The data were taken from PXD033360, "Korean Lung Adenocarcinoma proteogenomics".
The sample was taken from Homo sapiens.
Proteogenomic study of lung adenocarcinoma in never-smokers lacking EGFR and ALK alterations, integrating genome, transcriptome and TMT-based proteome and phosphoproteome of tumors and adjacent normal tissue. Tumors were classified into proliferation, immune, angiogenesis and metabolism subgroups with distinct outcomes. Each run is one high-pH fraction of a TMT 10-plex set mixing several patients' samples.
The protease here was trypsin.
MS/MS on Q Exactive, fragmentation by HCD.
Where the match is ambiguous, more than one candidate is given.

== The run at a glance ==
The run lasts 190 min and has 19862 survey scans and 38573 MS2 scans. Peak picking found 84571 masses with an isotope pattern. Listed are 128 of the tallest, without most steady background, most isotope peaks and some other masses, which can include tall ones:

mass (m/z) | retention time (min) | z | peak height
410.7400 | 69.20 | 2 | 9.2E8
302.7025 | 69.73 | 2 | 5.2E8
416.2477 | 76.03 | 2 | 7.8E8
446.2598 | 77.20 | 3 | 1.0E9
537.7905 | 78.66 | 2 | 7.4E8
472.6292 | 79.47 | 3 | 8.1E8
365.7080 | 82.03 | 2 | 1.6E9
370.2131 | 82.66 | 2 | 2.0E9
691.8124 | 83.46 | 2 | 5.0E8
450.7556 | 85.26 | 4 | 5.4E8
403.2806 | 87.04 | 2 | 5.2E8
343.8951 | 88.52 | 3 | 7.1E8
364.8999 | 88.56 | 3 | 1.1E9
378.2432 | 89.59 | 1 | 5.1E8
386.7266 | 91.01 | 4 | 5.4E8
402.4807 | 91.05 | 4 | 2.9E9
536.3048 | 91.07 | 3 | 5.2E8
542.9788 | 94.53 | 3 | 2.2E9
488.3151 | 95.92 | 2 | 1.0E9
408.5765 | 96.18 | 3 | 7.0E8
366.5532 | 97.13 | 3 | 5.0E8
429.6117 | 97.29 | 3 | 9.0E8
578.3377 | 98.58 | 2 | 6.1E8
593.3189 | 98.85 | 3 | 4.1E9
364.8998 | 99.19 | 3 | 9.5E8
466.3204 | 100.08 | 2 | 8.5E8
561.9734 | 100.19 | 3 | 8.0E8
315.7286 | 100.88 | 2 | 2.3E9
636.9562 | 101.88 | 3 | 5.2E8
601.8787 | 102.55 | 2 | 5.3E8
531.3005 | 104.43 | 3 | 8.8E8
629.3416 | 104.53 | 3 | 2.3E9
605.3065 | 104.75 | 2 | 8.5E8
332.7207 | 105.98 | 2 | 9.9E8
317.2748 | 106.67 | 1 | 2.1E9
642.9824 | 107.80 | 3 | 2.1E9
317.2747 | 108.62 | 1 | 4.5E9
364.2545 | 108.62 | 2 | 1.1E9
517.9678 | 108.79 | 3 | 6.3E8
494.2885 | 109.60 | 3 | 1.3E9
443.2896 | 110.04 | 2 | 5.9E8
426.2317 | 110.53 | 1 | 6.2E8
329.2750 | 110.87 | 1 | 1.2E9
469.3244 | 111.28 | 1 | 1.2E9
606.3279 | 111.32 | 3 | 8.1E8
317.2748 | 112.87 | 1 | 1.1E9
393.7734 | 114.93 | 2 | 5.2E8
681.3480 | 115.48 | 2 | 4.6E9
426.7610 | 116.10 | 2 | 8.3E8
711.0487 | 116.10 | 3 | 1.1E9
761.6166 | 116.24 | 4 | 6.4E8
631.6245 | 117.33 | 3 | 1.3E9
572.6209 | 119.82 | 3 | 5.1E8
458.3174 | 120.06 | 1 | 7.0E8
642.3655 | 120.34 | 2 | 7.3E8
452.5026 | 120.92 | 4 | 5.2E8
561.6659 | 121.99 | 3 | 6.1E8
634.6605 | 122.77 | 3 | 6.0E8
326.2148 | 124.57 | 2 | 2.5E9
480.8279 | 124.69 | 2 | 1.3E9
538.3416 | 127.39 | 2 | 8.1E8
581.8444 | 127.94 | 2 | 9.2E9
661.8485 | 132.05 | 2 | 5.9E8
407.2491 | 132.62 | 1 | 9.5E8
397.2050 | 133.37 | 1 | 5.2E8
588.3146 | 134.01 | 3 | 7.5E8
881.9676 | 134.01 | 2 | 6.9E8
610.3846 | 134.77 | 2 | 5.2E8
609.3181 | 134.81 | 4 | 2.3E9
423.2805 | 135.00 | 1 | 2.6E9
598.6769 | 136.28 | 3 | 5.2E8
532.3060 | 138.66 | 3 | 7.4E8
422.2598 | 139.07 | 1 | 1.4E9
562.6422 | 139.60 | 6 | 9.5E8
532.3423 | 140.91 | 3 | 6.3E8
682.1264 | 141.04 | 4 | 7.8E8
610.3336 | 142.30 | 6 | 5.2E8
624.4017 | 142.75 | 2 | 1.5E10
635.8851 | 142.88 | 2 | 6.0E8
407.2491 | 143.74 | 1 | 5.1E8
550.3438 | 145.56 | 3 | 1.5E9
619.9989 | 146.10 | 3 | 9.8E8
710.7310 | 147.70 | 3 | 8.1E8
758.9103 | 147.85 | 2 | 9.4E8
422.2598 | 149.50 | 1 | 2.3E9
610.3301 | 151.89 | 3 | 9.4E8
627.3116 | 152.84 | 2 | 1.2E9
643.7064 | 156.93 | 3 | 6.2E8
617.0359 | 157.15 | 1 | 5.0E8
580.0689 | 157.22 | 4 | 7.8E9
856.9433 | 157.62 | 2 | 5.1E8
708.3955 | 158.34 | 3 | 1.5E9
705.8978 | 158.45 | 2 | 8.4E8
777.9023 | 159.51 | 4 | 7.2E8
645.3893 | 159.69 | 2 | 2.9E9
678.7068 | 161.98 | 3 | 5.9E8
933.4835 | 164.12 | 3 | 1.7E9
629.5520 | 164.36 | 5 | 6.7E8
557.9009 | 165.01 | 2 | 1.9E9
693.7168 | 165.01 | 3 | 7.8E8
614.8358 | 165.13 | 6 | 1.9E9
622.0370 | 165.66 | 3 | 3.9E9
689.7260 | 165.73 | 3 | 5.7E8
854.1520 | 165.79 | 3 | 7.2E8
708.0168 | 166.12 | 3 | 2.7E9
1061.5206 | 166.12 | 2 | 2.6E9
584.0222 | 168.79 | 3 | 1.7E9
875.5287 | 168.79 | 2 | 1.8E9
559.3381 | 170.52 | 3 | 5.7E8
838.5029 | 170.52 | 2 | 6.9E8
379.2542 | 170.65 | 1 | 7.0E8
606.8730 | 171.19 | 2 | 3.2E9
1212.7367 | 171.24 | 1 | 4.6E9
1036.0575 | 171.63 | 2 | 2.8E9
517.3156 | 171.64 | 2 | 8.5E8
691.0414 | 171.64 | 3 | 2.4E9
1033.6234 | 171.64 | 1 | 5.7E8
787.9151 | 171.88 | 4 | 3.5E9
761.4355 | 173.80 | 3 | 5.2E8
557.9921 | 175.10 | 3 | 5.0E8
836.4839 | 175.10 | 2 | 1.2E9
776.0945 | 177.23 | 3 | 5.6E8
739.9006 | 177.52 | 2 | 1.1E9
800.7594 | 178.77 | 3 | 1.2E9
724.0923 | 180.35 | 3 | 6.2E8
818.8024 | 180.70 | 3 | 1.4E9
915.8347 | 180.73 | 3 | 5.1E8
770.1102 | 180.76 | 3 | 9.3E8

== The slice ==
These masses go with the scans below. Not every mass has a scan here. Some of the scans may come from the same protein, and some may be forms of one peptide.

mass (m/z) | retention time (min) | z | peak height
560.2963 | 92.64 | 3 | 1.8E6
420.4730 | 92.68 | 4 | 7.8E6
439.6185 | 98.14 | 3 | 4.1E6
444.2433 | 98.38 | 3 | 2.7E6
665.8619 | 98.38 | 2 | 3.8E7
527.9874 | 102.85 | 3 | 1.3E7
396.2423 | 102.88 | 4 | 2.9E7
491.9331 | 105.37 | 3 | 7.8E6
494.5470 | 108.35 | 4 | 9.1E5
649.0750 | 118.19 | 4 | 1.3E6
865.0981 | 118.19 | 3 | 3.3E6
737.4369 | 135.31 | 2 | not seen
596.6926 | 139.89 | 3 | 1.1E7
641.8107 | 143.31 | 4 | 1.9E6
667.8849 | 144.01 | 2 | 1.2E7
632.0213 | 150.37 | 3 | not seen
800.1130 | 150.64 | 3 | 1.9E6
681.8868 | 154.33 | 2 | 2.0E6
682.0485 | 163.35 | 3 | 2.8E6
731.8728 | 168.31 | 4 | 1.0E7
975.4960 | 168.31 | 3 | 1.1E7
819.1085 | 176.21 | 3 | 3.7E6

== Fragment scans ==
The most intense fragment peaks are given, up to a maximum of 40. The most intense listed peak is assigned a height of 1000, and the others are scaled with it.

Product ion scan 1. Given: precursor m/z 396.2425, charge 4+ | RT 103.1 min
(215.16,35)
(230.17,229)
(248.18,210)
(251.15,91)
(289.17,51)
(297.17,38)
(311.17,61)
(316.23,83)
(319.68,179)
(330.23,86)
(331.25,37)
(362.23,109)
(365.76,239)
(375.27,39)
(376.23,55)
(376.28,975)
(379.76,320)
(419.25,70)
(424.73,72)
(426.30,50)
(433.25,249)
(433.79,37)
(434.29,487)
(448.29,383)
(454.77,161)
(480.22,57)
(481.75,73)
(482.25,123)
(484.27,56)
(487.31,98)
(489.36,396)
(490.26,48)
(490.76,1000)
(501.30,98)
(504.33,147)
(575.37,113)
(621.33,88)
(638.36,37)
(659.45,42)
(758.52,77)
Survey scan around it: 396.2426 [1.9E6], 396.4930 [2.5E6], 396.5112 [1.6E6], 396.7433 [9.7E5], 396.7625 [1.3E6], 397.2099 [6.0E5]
Putative IDs:
#1 [+229.1629]-RDHINDIIK[+229.1629] 99%
From: Ras GTPase-activating-like protein IQGAP1 (IQGAP1, P46940)
Ion assignments: 230.17 is tag ion | 251.15 is b2++ | 289.17 is b5+++ | 311.17 is b3-NH3++ | 319.68 is b3++ | 376.23 is b4++ | 376.28 is y1 | 424.73 is b5-NH3++ | 433.25 is b5++ | 480.22 is internal-DHIN | 481.75 is b6-H2O++ | 482.25 is b6-NH3++ | 484.27 is b2-NH3 | 489.36 is y2 | 490.76 is b6++ | 501.30 is b2 | 621.33 is b3-NH3 | 638.36 is b3

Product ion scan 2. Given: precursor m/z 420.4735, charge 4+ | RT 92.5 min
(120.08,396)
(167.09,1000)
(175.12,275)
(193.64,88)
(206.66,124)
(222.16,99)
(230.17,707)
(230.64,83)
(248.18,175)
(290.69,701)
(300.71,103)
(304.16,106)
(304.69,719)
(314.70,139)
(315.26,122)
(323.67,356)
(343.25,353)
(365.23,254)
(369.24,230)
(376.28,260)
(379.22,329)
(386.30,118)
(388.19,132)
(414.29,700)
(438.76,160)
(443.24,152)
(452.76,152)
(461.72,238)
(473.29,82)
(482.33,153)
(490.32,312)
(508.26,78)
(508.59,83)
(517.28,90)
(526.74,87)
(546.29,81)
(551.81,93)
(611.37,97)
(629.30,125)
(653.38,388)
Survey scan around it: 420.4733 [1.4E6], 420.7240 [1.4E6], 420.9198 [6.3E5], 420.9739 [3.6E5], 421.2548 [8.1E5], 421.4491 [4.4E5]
Putative IDs:
#1 [+229.1629]-RLEEFEGERER 99%
From: Golgin subfamily A member 3 (GOLGA3, Q08378)
Ion assignments: 120.08 is Imm-F | 175.12 is y1 | 193.64 is b1++ | 230.17 is tag ion | 230.64 is y3++ | 304.16 is y2 | 314.70 is b3++ | 323.67 is y5++ | 379.22 is b4++ | 388.19 is y6++ | 443.24 is y3-NH3 | 452.76 is b5++ | 461.72 is y7++ | 482.33 is b2-NH3 | 517.28 is b6++ | 611.37 is b3-NH3 | 629.30 is y5-NH3

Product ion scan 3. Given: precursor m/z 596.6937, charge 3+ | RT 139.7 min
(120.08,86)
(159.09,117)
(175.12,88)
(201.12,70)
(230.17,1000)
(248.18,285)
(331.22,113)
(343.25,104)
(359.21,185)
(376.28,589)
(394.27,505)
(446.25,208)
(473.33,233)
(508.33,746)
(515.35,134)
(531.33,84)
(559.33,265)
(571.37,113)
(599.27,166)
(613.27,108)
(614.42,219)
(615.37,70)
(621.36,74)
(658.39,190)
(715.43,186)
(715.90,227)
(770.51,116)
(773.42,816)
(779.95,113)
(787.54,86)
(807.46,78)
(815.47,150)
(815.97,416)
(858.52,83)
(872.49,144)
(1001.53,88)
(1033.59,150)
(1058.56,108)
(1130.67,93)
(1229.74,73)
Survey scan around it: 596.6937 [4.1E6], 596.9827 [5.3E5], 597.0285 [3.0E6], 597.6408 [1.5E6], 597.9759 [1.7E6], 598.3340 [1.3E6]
Putative IDs:
#1 [+229.1629]-ESIVDVEGVVRK[+229.1629] 99%
From: Aspartate--tRNA ligase, cytoplasmic (DARS1, P14868)
Ion assignments: 201.12 is internal-SI | 230.17 is tag ion | 331.22 is a1 | 359.21 is b1 | 376.28 is y1 | 394.27 is y5++ | 446.25 is b2 | 508.33 is y7++ | 515.35 is y2-NH3 | 531.33 is a3 | 559.33 is b3 | 614.42 is y3-NH3 | 615.37 is y9++ | 658.39 is b4 | 715.43 is y11++ | 770.51 is y5-NH3 | 773.42 is b5 | 787.54 is y5 | 872.49 is b6 | 1001.53 is b7 | 1058.56 is b8 | 1130.67 is y8 | 1229.74 is y9

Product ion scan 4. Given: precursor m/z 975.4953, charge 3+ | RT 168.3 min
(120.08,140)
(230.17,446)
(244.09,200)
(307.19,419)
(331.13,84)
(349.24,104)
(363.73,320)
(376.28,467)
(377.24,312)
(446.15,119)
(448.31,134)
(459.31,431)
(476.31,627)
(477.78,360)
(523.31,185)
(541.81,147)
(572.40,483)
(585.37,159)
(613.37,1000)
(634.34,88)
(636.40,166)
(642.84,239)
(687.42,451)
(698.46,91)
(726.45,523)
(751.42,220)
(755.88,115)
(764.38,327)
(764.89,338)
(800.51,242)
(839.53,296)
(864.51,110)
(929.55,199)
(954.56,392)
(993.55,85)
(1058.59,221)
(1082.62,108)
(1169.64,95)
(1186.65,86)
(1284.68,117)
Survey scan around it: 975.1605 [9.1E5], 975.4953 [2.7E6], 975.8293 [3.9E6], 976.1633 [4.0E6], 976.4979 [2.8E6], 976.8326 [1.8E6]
Putative IDs:
#1 [+229.1629]-FVHLLDQSDQDFQEELDLM[+15.9949]K[+229.1629] 99%
From: Ras GTPase-activating-like protein IQGAP1 (IQGAP1, P46940)
Ion assignments: 120.08 is Imm-F | 230.17 is tag ion | 244.09 is internal-DQ | 307.19 is b3++ | 331.13 is internal-DQS | 349.24 is a1 | 363.73 is b4++ | 376.28 is y1 | 377.24 is b1 | 446.15 is internal-DQSD | 448.31 is a2 | 459.31 is y2-CH4SO | 476.31 is b2 | 477.78 is b6++ | 523.31 is y2 | 541.81 is b7++ | 572.40 is y3-CH4SO | 585.37 is a3 | 613.37 is b3 | 634.34 is b9-NH3++ | 636.40 is y3 | 642.84 is b9++ | 687.42 is y4-CH4SO | 698.46 is a4 | 726.45 is b4 | 751.42 is y4 | 755.88 is b11-NH3++ | 764.38 is b11++ | 764.89 is b11++ M+1 | 800.51 is y5-CH4SO | 839.53 is b5 | 864.51 is y5 | 929.55 is y6-CH4SO | 954.56 is b6 | 993.55 is y6 | 1058.59 is y7-CH4SO | 1082.62 is b7 | 1186.65 is y8-CH4SO | 1284.68 is b9

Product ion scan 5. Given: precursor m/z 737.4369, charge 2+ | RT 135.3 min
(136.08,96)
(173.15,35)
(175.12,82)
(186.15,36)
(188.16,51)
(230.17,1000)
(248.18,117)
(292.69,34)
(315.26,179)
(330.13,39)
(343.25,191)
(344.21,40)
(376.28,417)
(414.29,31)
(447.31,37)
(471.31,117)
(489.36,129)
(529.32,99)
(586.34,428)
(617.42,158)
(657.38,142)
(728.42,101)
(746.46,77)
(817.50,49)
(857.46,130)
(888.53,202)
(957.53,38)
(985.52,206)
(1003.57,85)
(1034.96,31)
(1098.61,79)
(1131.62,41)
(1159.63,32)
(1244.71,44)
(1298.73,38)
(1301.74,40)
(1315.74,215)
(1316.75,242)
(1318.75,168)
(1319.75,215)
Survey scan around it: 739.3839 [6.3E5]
Putative IDs:
#1 [+229.1629]-LQDAAEQLK[+229.1629] 99%
From: Formin-binding protein 4 (FNBP4, Q8N3X1)
Ion assignments: 230.17 is tag ion | 315.26 is a1 | 343.25 is b1 | 376.28 is y1 | 471.31 is b2 | 489.36 is y2 | 586.34 is b3 | 617.42 is y3 | 657.38 is b4 | 728.42 is b5 | 746.46 is y4 | 817.50 is y5 | 857.46 is b6 | 888.53 is y6 | 985.52 is b7 | 1003.57 is y7 | 1098.61 is b8 | 1131.62 is y8

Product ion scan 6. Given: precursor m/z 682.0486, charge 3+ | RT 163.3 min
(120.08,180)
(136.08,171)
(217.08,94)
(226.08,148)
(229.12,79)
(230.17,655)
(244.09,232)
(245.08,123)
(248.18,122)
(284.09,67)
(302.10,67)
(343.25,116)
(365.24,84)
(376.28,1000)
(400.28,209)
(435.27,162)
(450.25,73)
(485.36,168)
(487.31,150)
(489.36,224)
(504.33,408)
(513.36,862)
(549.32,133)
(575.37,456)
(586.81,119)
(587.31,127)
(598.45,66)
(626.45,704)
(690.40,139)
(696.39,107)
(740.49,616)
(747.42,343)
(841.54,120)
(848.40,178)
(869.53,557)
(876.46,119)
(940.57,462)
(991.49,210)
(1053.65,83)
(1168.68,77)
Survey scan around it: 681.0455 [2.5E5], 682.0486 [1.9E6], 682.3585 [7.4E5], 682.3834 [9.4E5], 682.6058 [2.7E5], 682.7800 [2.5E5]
Putative IDs:
#1 [+229.1629]-IGLINEALDEGDAQK[+229.1629] 99%
From: Ras GTPase-activating-like protein IQGAP1 (IQGAP1, P46940)
Ion assignments: 217.08 is internal-DE-CO | 226.08 is internal-NE-H2O | 229.12 is internal-LD | 230.17 is tag ion | 244.09 is internal-NE | 245.08 is internal-DE | 284.09 is internal-DEG-H2O | 302.10 is internal-DEG | 343.25 is b1 | 376.28 is y1 | 400.28 is b2 | 485.36 is a3 | 487.31 is y2-NH3 | 504.33 is y2 | 513.36 is b3 | 575.37 is y3 | 598.45 is a4 | 626.45 is b4 | 690.40 is y4 | 740.49 is b5 | 747.42 is y5 | 841.54 is a6 | 869.53 is b6 | 876.46 is y6 | 940.57 is b7 | 991.49 is y7 | 1053.65 is b8 | 1168.68 is b9

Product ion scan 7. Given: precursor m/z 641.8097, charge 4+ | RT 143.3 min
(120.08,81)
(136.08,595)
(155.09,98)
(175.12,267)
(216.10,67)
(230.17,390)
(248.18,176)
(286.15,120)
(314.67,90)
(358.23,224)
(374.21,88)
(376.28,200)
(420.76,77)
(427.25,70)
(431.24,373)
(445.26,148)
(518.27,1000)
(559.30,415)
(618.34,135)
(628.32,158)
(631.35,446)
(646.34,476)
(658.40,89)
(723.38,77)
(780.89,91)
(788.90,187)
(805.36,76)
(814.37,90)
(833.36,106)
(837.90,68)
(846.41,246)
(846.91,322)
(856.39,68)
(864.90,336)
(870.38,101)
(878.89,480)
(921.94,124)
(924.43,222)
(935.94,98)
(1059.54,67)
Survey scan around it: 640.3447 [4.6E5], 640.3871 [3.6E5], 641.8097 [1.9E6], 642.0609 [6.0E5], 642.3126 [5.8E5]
Putative IDs:
#1 [+229.1629]-QSNSYDM[+15.9949]FMRGEEILSGAQR 55%
#2 [+229.1629]-QSNSYDMFM[+15.9949]RGEEILSGAQR 45%
Positional isomers that this scan does not fully resolve.
From: Aspartate--tRNA ligase, cytoplasmic (DARS1, P14868)
Ion assignments (first sequence): 120.08 is Imm-F | 136.08 is Imm-Y | 175.12 is y1 | 216.10 is internal-SGA | 230.17 is tag ion | 286.15 is y2-NH3 | 358.23 is b1 | 374.21 is y3 | 427.25 is b2-H2O | 431.24 is y4 | 445.26 is b2 | 518.27 is y5 | 559.30 is b3 | 618.34 is a4 | 628.32 is b4-H2O | 631.35 is y6 | 646.34 is b4 | 924.43 is b6 | 1059.54 is y10

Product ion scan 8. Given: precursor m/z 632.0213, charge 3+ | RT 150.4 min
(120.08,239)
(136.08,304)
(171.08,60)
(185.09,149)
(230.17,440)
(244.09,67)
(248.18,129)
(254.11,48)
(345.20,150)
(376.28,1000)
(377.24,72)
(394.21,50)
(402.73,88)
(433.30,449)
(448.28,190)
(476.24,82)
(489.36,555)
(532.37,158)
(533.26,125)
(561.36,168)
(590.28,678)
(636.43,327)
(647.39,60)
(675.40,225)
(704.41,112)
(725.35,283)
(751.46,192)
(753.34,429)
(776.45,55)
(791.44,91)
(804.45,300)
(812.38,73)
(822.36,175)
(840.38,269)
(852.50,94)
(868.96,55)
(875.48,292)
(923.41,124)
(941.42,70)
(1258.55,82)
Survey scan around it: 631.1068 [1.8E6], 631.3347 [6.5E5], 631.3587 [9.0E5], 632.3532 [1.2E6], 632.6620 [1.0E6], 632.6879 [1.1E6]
Putative IDs:
#1 [+229.1629]-FAINEAVESGDVGK[+229.1629] 90%
From: Ras GTPase-activating-like protein IQGAP1 (IQGAP1, P46940)
Ion assignments: 120.08 is Imm-F | 230.17 is tag ion | 376.28 is y1 | 377.24 is b1 | 433.30 is y2 | 448.28 is b2 | 532.37 is y3 | 561.36 is b3 | 647.39 is y4 | 675.40 is b4 | 704.41 is y5 | 776.45 is a5 | 791.44 is y6 | 804.45 is b5 | 875.48 is b6

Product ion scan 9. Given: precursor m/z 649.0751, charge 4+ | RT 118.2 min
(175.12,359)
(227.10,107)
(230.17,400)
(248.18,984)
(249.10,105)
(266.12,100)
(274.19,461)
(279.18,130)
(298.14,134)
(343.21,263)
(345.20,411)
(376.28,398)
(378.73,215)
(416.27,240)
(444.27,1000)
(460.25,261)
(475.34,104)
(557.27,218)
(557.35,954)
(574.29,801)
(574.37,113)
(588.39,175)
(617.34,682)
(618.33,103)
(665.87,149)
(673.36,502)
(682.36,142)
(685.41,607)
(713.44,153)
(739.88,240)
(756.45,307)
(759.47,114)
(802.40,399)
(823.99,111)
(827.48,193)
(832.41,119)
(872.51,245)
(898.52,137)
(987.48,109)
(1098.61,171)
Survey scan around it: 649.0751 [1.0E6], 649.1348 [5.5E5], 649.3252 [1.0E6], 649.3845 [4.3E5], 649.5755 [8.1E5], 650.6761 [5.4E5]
Putative IDs:
#1 [+229.1629]-DVLQAAAAEHQDQGQEVNGEVR 99%
From: Golgin subfamily A member 3 (GOLGA3, Q08378)
Ion assignments: 175.12 is y1 | 230.17 is tag ion | 266.12 is internal-HQ | 274.19 is y2 | 345.20 is b1 | 416.27 is a2 | 444.27 is b2 | 460.25 is y4 | 557.27 is y5-NH3 | 557.35 is b3 | 574.29 is y5 | 618.33 is b10++ | 673.36 is y6 | 682.36 is b11++ | 685.41 is b4 | 739.88 is b12++ | 756.45 is b5 | 802.40 is y7 | 827.48 is b6 | 832.41 is b14++ | 898.52 is b7 | 987.48 is y9

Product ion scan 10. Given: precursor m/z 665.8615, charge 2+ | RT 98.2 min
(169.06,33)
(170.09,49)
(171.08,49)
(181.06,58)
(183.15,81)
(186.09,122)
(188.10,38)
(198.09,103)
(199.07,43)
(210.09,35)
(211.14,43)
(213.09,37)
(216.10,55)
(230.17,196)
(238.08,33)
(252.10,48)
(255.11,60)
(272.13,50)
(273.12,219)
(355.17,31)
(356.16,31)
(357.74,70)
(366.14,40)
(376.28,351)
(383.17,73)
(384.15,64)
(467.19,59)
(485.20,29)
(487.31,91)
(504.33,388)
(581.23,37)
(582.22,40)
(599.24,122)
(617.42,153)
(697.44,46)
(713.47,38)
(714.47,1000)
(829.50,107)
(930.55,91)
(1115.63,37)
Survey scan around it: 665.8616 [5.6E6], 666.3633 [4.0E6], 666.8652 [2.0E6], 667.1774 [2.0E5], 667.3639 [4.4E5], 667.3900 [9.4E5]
Putative IDs:
#1 QSGQTDPLQK[+229.1629] 99%
From: Ras GTPase-activating-like protein IQGAP1 (IQGAP1, P46940)
Ion assignments: 183.15 is internal-PL-CO | 186.09 is internal-GQ | 188.10 is a2 | 198.09 is b2-H2O | 199.07 is b2-NH3 | 211.14 is internal-PL | 213.09 is internal-DP | 216.10 is b2 | 230.17 is tag ion | 255.11 is b3-H2O | 273.12 is b3 | 376.28 is y1 | 383.17 is b4-H2O | 384.15 is b4-NH3 | 485.20 is b5-NH3 | 487.31 is y2-NH3 | 504.33 is y2 | 599.24 is b6-H2O | 617.42 is y3 | 697.44 is y4-NH3 | 714.47 is y4 | 829.50 is y5 | 930.55 is y6 | 1115.63 is y8

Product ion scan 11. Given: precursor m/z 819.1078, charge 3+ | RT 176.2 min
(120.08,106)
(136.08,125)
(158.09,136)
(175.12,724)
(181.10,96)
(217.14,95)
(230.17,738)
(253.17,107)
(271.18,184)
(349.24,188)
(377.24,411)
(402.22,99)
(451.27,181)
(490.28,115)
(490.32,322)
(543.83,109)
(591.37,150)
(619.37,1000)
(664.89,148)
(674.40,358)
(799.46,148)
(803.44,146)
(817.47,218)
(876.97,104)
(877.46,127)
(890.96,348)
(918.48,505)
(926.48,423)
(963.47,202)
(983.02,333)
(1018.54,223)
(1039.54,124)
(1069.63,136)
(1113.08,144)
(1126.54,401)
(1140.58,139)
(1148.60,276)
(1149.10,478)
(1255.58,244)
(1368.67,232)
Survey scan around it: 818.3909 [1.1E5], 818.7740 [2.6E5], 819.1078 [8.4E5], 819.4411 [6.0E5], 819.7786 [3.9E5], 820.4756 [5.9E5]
Putative IDs:
#1 [+229.1629]-FLEPTLRLEYC[+57.0215]EALAMLR with an M+1 precursor 99%
From: Aspartate--tRNA ligase, cytoplasmic (DARS1, P14868)
Ion assignments: 120.08 is Imm-F | 136.08 is Imm-Y | 158.09 is y1-NH3 | 175.12 is y1 | 230.17 is tag ion | 271.18 is y2-NH3 | 349.24 is a1 | 377.24 is b1 | 402.22 is y3-NH3 | 490.28 is y4 | 490.32 is b2 | 543.83 is b7++ | 591.37 is a3 | 619.37 is b3 | 664.89 is b9++ | 674.40 is y6 | 799.46 is b5-H2O | 803.44 is y7 | 817.47 is b5 | 890.96 is b12++ | 918.48 is y15++ | 926.48 is b13++ | 963.47 is y8 | 983.02 is b14++ | 1018.54 is b15++ | 1039.54 is y17++ | 1069.63 is b7-NH3 | 1126.54 is y9 | 1255.58 is y10 | 1368.67 is y11

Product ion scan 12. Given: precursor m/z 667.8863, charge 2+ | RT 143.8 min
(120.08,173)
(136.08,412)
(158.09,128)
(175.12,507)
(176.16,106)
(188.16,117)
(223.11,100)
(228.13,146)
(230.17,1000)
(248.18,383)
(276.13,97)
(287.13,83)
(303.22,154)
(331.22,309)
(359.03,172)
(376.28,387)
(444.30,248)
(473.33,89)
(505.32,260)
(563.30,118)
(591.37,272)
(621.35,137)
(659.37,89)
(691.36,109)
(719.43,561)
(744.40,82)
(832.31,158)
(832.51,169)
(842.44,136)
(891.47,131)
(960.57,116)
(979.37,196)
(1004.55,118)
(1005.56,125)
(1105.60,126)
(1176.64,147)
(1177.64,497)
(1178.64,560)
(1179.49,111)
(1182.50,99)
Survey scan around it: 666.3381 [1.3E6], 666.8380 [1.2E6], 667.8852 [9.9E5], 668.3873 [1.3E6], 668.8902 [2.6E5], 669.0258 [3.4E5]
Putative IDs:
#1 [+229.1629]-TLFQIQAER 99%
From: UDP-N-acetylhexosamine pyrophosphorylase (UAP1, Q16222)
Ion assignments: 120.08 is Imm-F | 158.09 is y1-NH3 | 175.12 is y1 | 230.17 is tag ion | 287.13 is y2-NH3 | 303.22 is a1 | 331.22 is b1 | 444.30 is b2 | 591.37 is b3 | 659.37 is precursor-NH3++ | 719.43 is b4 | 744.40 is y6 | 832.51 is b5 | 891.47 is y7 | 960.57 is b6 | 1004.55 is y8

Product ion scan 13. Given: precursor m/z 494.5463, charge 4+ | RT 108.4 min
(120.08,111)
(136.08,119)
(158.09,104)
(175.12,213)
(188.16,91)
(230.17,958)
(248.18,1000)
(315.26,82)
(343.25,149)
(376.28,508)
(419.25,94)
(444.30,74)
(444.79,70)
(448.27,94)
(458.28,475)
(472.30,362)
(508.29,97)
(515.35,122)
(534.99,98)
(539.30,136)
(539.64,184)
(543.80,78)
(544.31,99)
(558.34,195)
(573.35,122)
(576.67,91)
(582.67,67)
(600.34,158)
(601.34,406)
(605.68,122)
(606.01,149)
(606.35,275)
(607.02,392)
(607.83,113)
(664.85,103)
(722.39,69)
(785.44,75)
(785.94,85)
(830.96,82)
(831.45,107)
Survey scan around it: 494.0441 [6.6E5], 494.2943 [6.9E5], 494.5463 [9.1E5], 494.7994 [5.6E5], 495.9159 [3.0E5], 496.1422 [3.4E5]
Putative IDs:
#1 [+229.1629]-LEETREVQNLRK[+229.1629] with an M+2 precursor 99%
From: Splicing factor C9orf78 (C9orf78, Q9NZ63)
Ion assignments: 230.17 is tag ion | 315.26 is a1 | 343.25 is b1 | 376.28 is y1 | 444.30 is a2 | 458.28 is y9+++ | 472.30 is b2 | 515.35 is y2-NH3 | 543.80 is b7++ | 544.31 is y11+++ | 558.34 is y7++ | 573.35 is a3 | 601.34 is b3 | 607.83 is b8++ | 664.85 is b9++

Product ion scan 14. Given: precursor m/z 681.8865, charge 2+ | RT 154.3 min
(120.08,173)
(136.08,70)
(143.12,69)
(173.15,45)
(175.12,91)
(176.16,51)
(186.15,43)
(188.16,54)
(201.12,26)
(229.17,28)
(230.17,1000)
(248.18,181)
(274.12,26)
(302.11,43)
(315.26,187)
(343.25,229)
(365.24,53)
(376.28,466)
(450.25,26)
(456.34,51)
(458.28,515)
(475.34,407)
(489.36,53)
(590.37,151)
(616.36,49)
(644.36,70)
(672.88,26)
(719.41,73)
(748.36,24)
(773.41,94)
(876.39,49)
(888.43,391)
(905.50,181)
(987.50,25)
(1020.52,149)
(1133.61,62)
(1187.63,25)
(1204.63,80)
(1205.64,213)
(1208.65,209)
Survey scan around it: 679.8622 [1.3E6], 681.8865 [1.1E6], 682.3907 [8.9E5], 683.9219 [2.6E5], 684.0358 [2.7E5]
Putative IDs:
#1 [+229.1629]-LDWEDVK[+229.1629] 99%
From: Small ribosomal subunit protein uS5m (MRPS5, P82675)
Ion assignments: 230.17 is tag ion | 274.12 is internal-DW-CO | 302.11 is internal-DW | 315.26 is a1 | 343.25 is b1 | 376.28 is y1 | 458.28 is b2 | 475.34 is y2 | 590.37 is y3 | 616.36 is a3 | 644.36 is b3 | 672.88 is precursor-H2O++ | 719.41 is y4 | 773.41 is b4 | 888.43 is b5 | 905.50 is y5 | 987.50 is b6 | 1020.52 is y6

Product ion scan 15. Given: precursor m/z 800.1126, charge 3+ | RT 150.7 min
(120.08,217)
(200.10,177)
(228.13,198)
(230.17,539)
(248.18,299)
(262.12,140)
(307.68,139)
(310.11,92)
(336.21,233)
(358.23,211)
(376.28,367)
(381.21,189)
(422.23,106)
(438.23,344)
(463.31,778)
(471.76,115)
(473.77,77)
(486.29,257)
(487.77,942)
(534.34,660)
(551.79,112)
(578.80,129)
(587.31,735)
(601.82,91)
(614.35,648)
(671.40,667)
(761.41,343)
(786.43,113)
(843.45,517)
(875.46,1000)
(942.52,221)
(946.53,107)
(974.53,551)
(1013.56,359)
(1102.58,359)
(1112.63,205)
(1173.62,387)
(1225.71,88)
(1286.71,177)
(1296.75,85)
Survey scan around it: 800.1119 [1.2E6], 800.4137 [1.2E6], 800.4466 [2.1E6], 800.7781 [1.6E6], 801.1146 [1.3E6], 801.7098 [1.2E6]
Putative IDs:
#1 [+229.1629]-QQQFNVQALVAVGDHASK[+229.1629] 99%
From: Aspartate--tRNA ligase, cytoplasmic (DARS1, P14868)
Ion assignments: 120.08 is Imm-F | 200.10 is internal-QA | 228.13 is internal-VQ | 230.17 is tag ion | 262.12 is internal-FN | 310.11 is internal-GDH | 336.21 is y4++ | 358.23 is b1 | 376.28 is y1 | 422.23 is y6++ | 463.31 is y2 | 471.76 is y7++ | 486.29 is b2 | 534.34 is y3 | 614.35 is b3 | 671.40 is y4 | 761.41 is b4 | 786.43 is y5 | 843.45 is y6 | 875.46 is b5 | 942.52 is y7 | 946.53 is a6 | 974.53 is b6 | 1013.56 is y8 | 1102.58 is b7 | 1112.63 is y9 | 1173.62 is b8 | 1225.71 is y10 | 1286.71 is b9 | 1296.75 is y11

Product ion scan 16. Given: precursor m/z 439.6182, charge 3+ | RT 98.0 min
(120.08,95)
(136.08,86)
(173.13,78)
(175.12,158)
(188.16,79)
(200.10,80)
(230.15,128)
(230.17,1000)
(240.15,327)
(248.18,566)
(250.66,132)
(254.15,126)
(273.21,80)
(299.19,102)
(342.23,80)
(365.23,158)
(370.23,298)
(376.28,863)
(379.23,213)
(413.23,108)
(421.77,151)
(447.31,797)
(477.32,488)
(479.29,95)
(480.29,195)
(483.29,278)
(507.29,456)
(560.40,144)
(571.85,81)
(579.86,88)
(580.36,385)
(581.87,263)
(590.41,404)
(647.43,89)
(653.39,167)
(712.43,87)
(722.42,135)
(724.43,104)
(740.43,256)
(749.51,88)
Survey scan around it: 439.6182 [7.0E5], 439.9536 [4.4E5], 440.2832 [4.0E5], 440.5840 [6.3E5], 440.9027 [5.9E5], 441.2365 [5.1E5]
Putative IDs:
#1 [+229.1629]-RNLGSIAK[+229.1629] 99%
From: Ras GTPase-activating-like protein IQGAP1 (IQGAP1, P46940)
Ion assignments: 230.17 is tag ion | 250.66 is b2++ | 370.23 is b5-H2O++ | 376.28 is y1 | 379.23 is b5++ | 447.31 is y2 | 483.29 is b2-NH3 | 560.40 is y3 | 647.43 is y4 | 653.39 is b4-NH3 | 740.43 is b5-NH3

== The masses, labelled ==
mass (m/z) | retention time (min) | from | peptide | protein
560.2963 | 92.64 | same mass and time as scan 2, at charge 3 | [+229.1629]-RLEEFEGERER | GOLGA3
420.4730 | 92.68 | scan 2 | [+229.1629]-RLEEFEGERER | GOLGA3
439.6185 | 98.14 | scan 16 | [+229.1629]-RNLGSIAK[+229.1629] | IQGAP1
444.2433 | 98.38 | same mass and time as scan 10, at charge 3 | QSGQTDPLQK[+229.1629] | IQGAP1
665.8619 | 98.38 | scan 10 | QSGQTDPLQK[+229.1629] | IQGAP1
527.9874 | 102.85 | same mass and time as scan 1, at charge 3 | [+229.1629]-RDHINDIIK[+229.1629] | IQGAP1
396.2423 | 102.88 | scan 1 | [+229.1629]-RDHINDIIK[+229.1629] | IQGAP1
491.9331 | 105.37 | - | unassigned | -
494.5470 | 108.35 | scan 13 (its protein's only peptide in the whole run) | [+229.1629]-LEETREVQNLRK[+229.1629] with an M+2 precursor | C9orf78 (rests on one peptide)
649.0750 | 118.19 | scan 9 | [+229.1629]-DVLQAAAAEHQDQGQEVNGEVR | GOLGA3
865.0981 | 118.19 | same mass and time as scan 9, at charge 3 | [+229.1629]-DVLQAAAAEHQDQGQEVNGEVR | GOLGA3
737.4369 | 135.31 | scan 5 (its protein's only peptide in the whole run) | [+229.1629]-LQDAAEQLK[+229.1629] | FNBP4 (rests on one peptide)
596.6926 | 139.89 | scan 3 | [+229.1629]-ESIVDVEGVVRK[+229.1629] | DARS1
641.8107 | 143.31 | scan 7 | [+229.1629]-QSNSYDM[+15.9949]FMRGEEILSGAQR (site uncertain) | DARS1
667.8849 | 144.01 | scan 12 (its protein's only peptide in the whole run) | [+229.1629]-TLFQIQAER | UAP1 (rests on one peptide)
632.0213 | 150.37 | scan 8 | [+229.1629]-FAINEAVESGDVGK[+229.1629] | IQGAP1
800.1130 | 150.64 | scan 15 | [+229.1629]-QQQFNVQALVAVGDHASK[+229.1629] | DARS1
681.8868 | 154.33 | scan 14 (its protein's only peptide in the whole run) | [+229.1629]-LDWEDVK[+229.1629] | MRPS5 (rests on one peptide)
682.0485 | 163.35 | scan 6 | [+229.1629]-IGLINEALDEGDAQK[+229.1629] | IQGAP1
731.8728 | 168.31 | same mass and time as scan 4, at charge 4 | [+229.1629]-FVHLLDQSDQDFQEELDLM[+15.9949]K[+229.1629] | IQGAP1
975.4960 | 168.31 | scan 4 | [+229.1629]-FVHLLDQSDQDFQEELDLM[+15.9949]K[+229.1629] | IQGAP1
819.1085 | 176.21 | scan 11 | [+229.1629]-FLEPTLRLEYC[+57.0215]EALAMLR with an M+1 precursor | DARS1

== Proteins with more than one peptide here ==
- Scans 1, 4, 6, 8, 10 and 16: 6 peptides of Ras GTPase-activating-like protein IQGAP1 (IQGAP1, P46940). These scans cover residues 359-368, 542-556, 628-641, 833-841, 872-891 and 1223-1230 of its 1657 residues.
- Scans 2 and 9: 2 peptides of Golgin subfamily A member 3 (GOLGA3, Q08378). These scans cover residues 363-384 and 673-683 of its 1498 residues.
- Scans 3, 7, 11 and 15: 4 peptides of Aspartate--tRNA ligase, cytoplasmic (DARS1, P14868). These scans cover residues 82-99, 111-122, 339-356 and 412-431 of its 501 residues.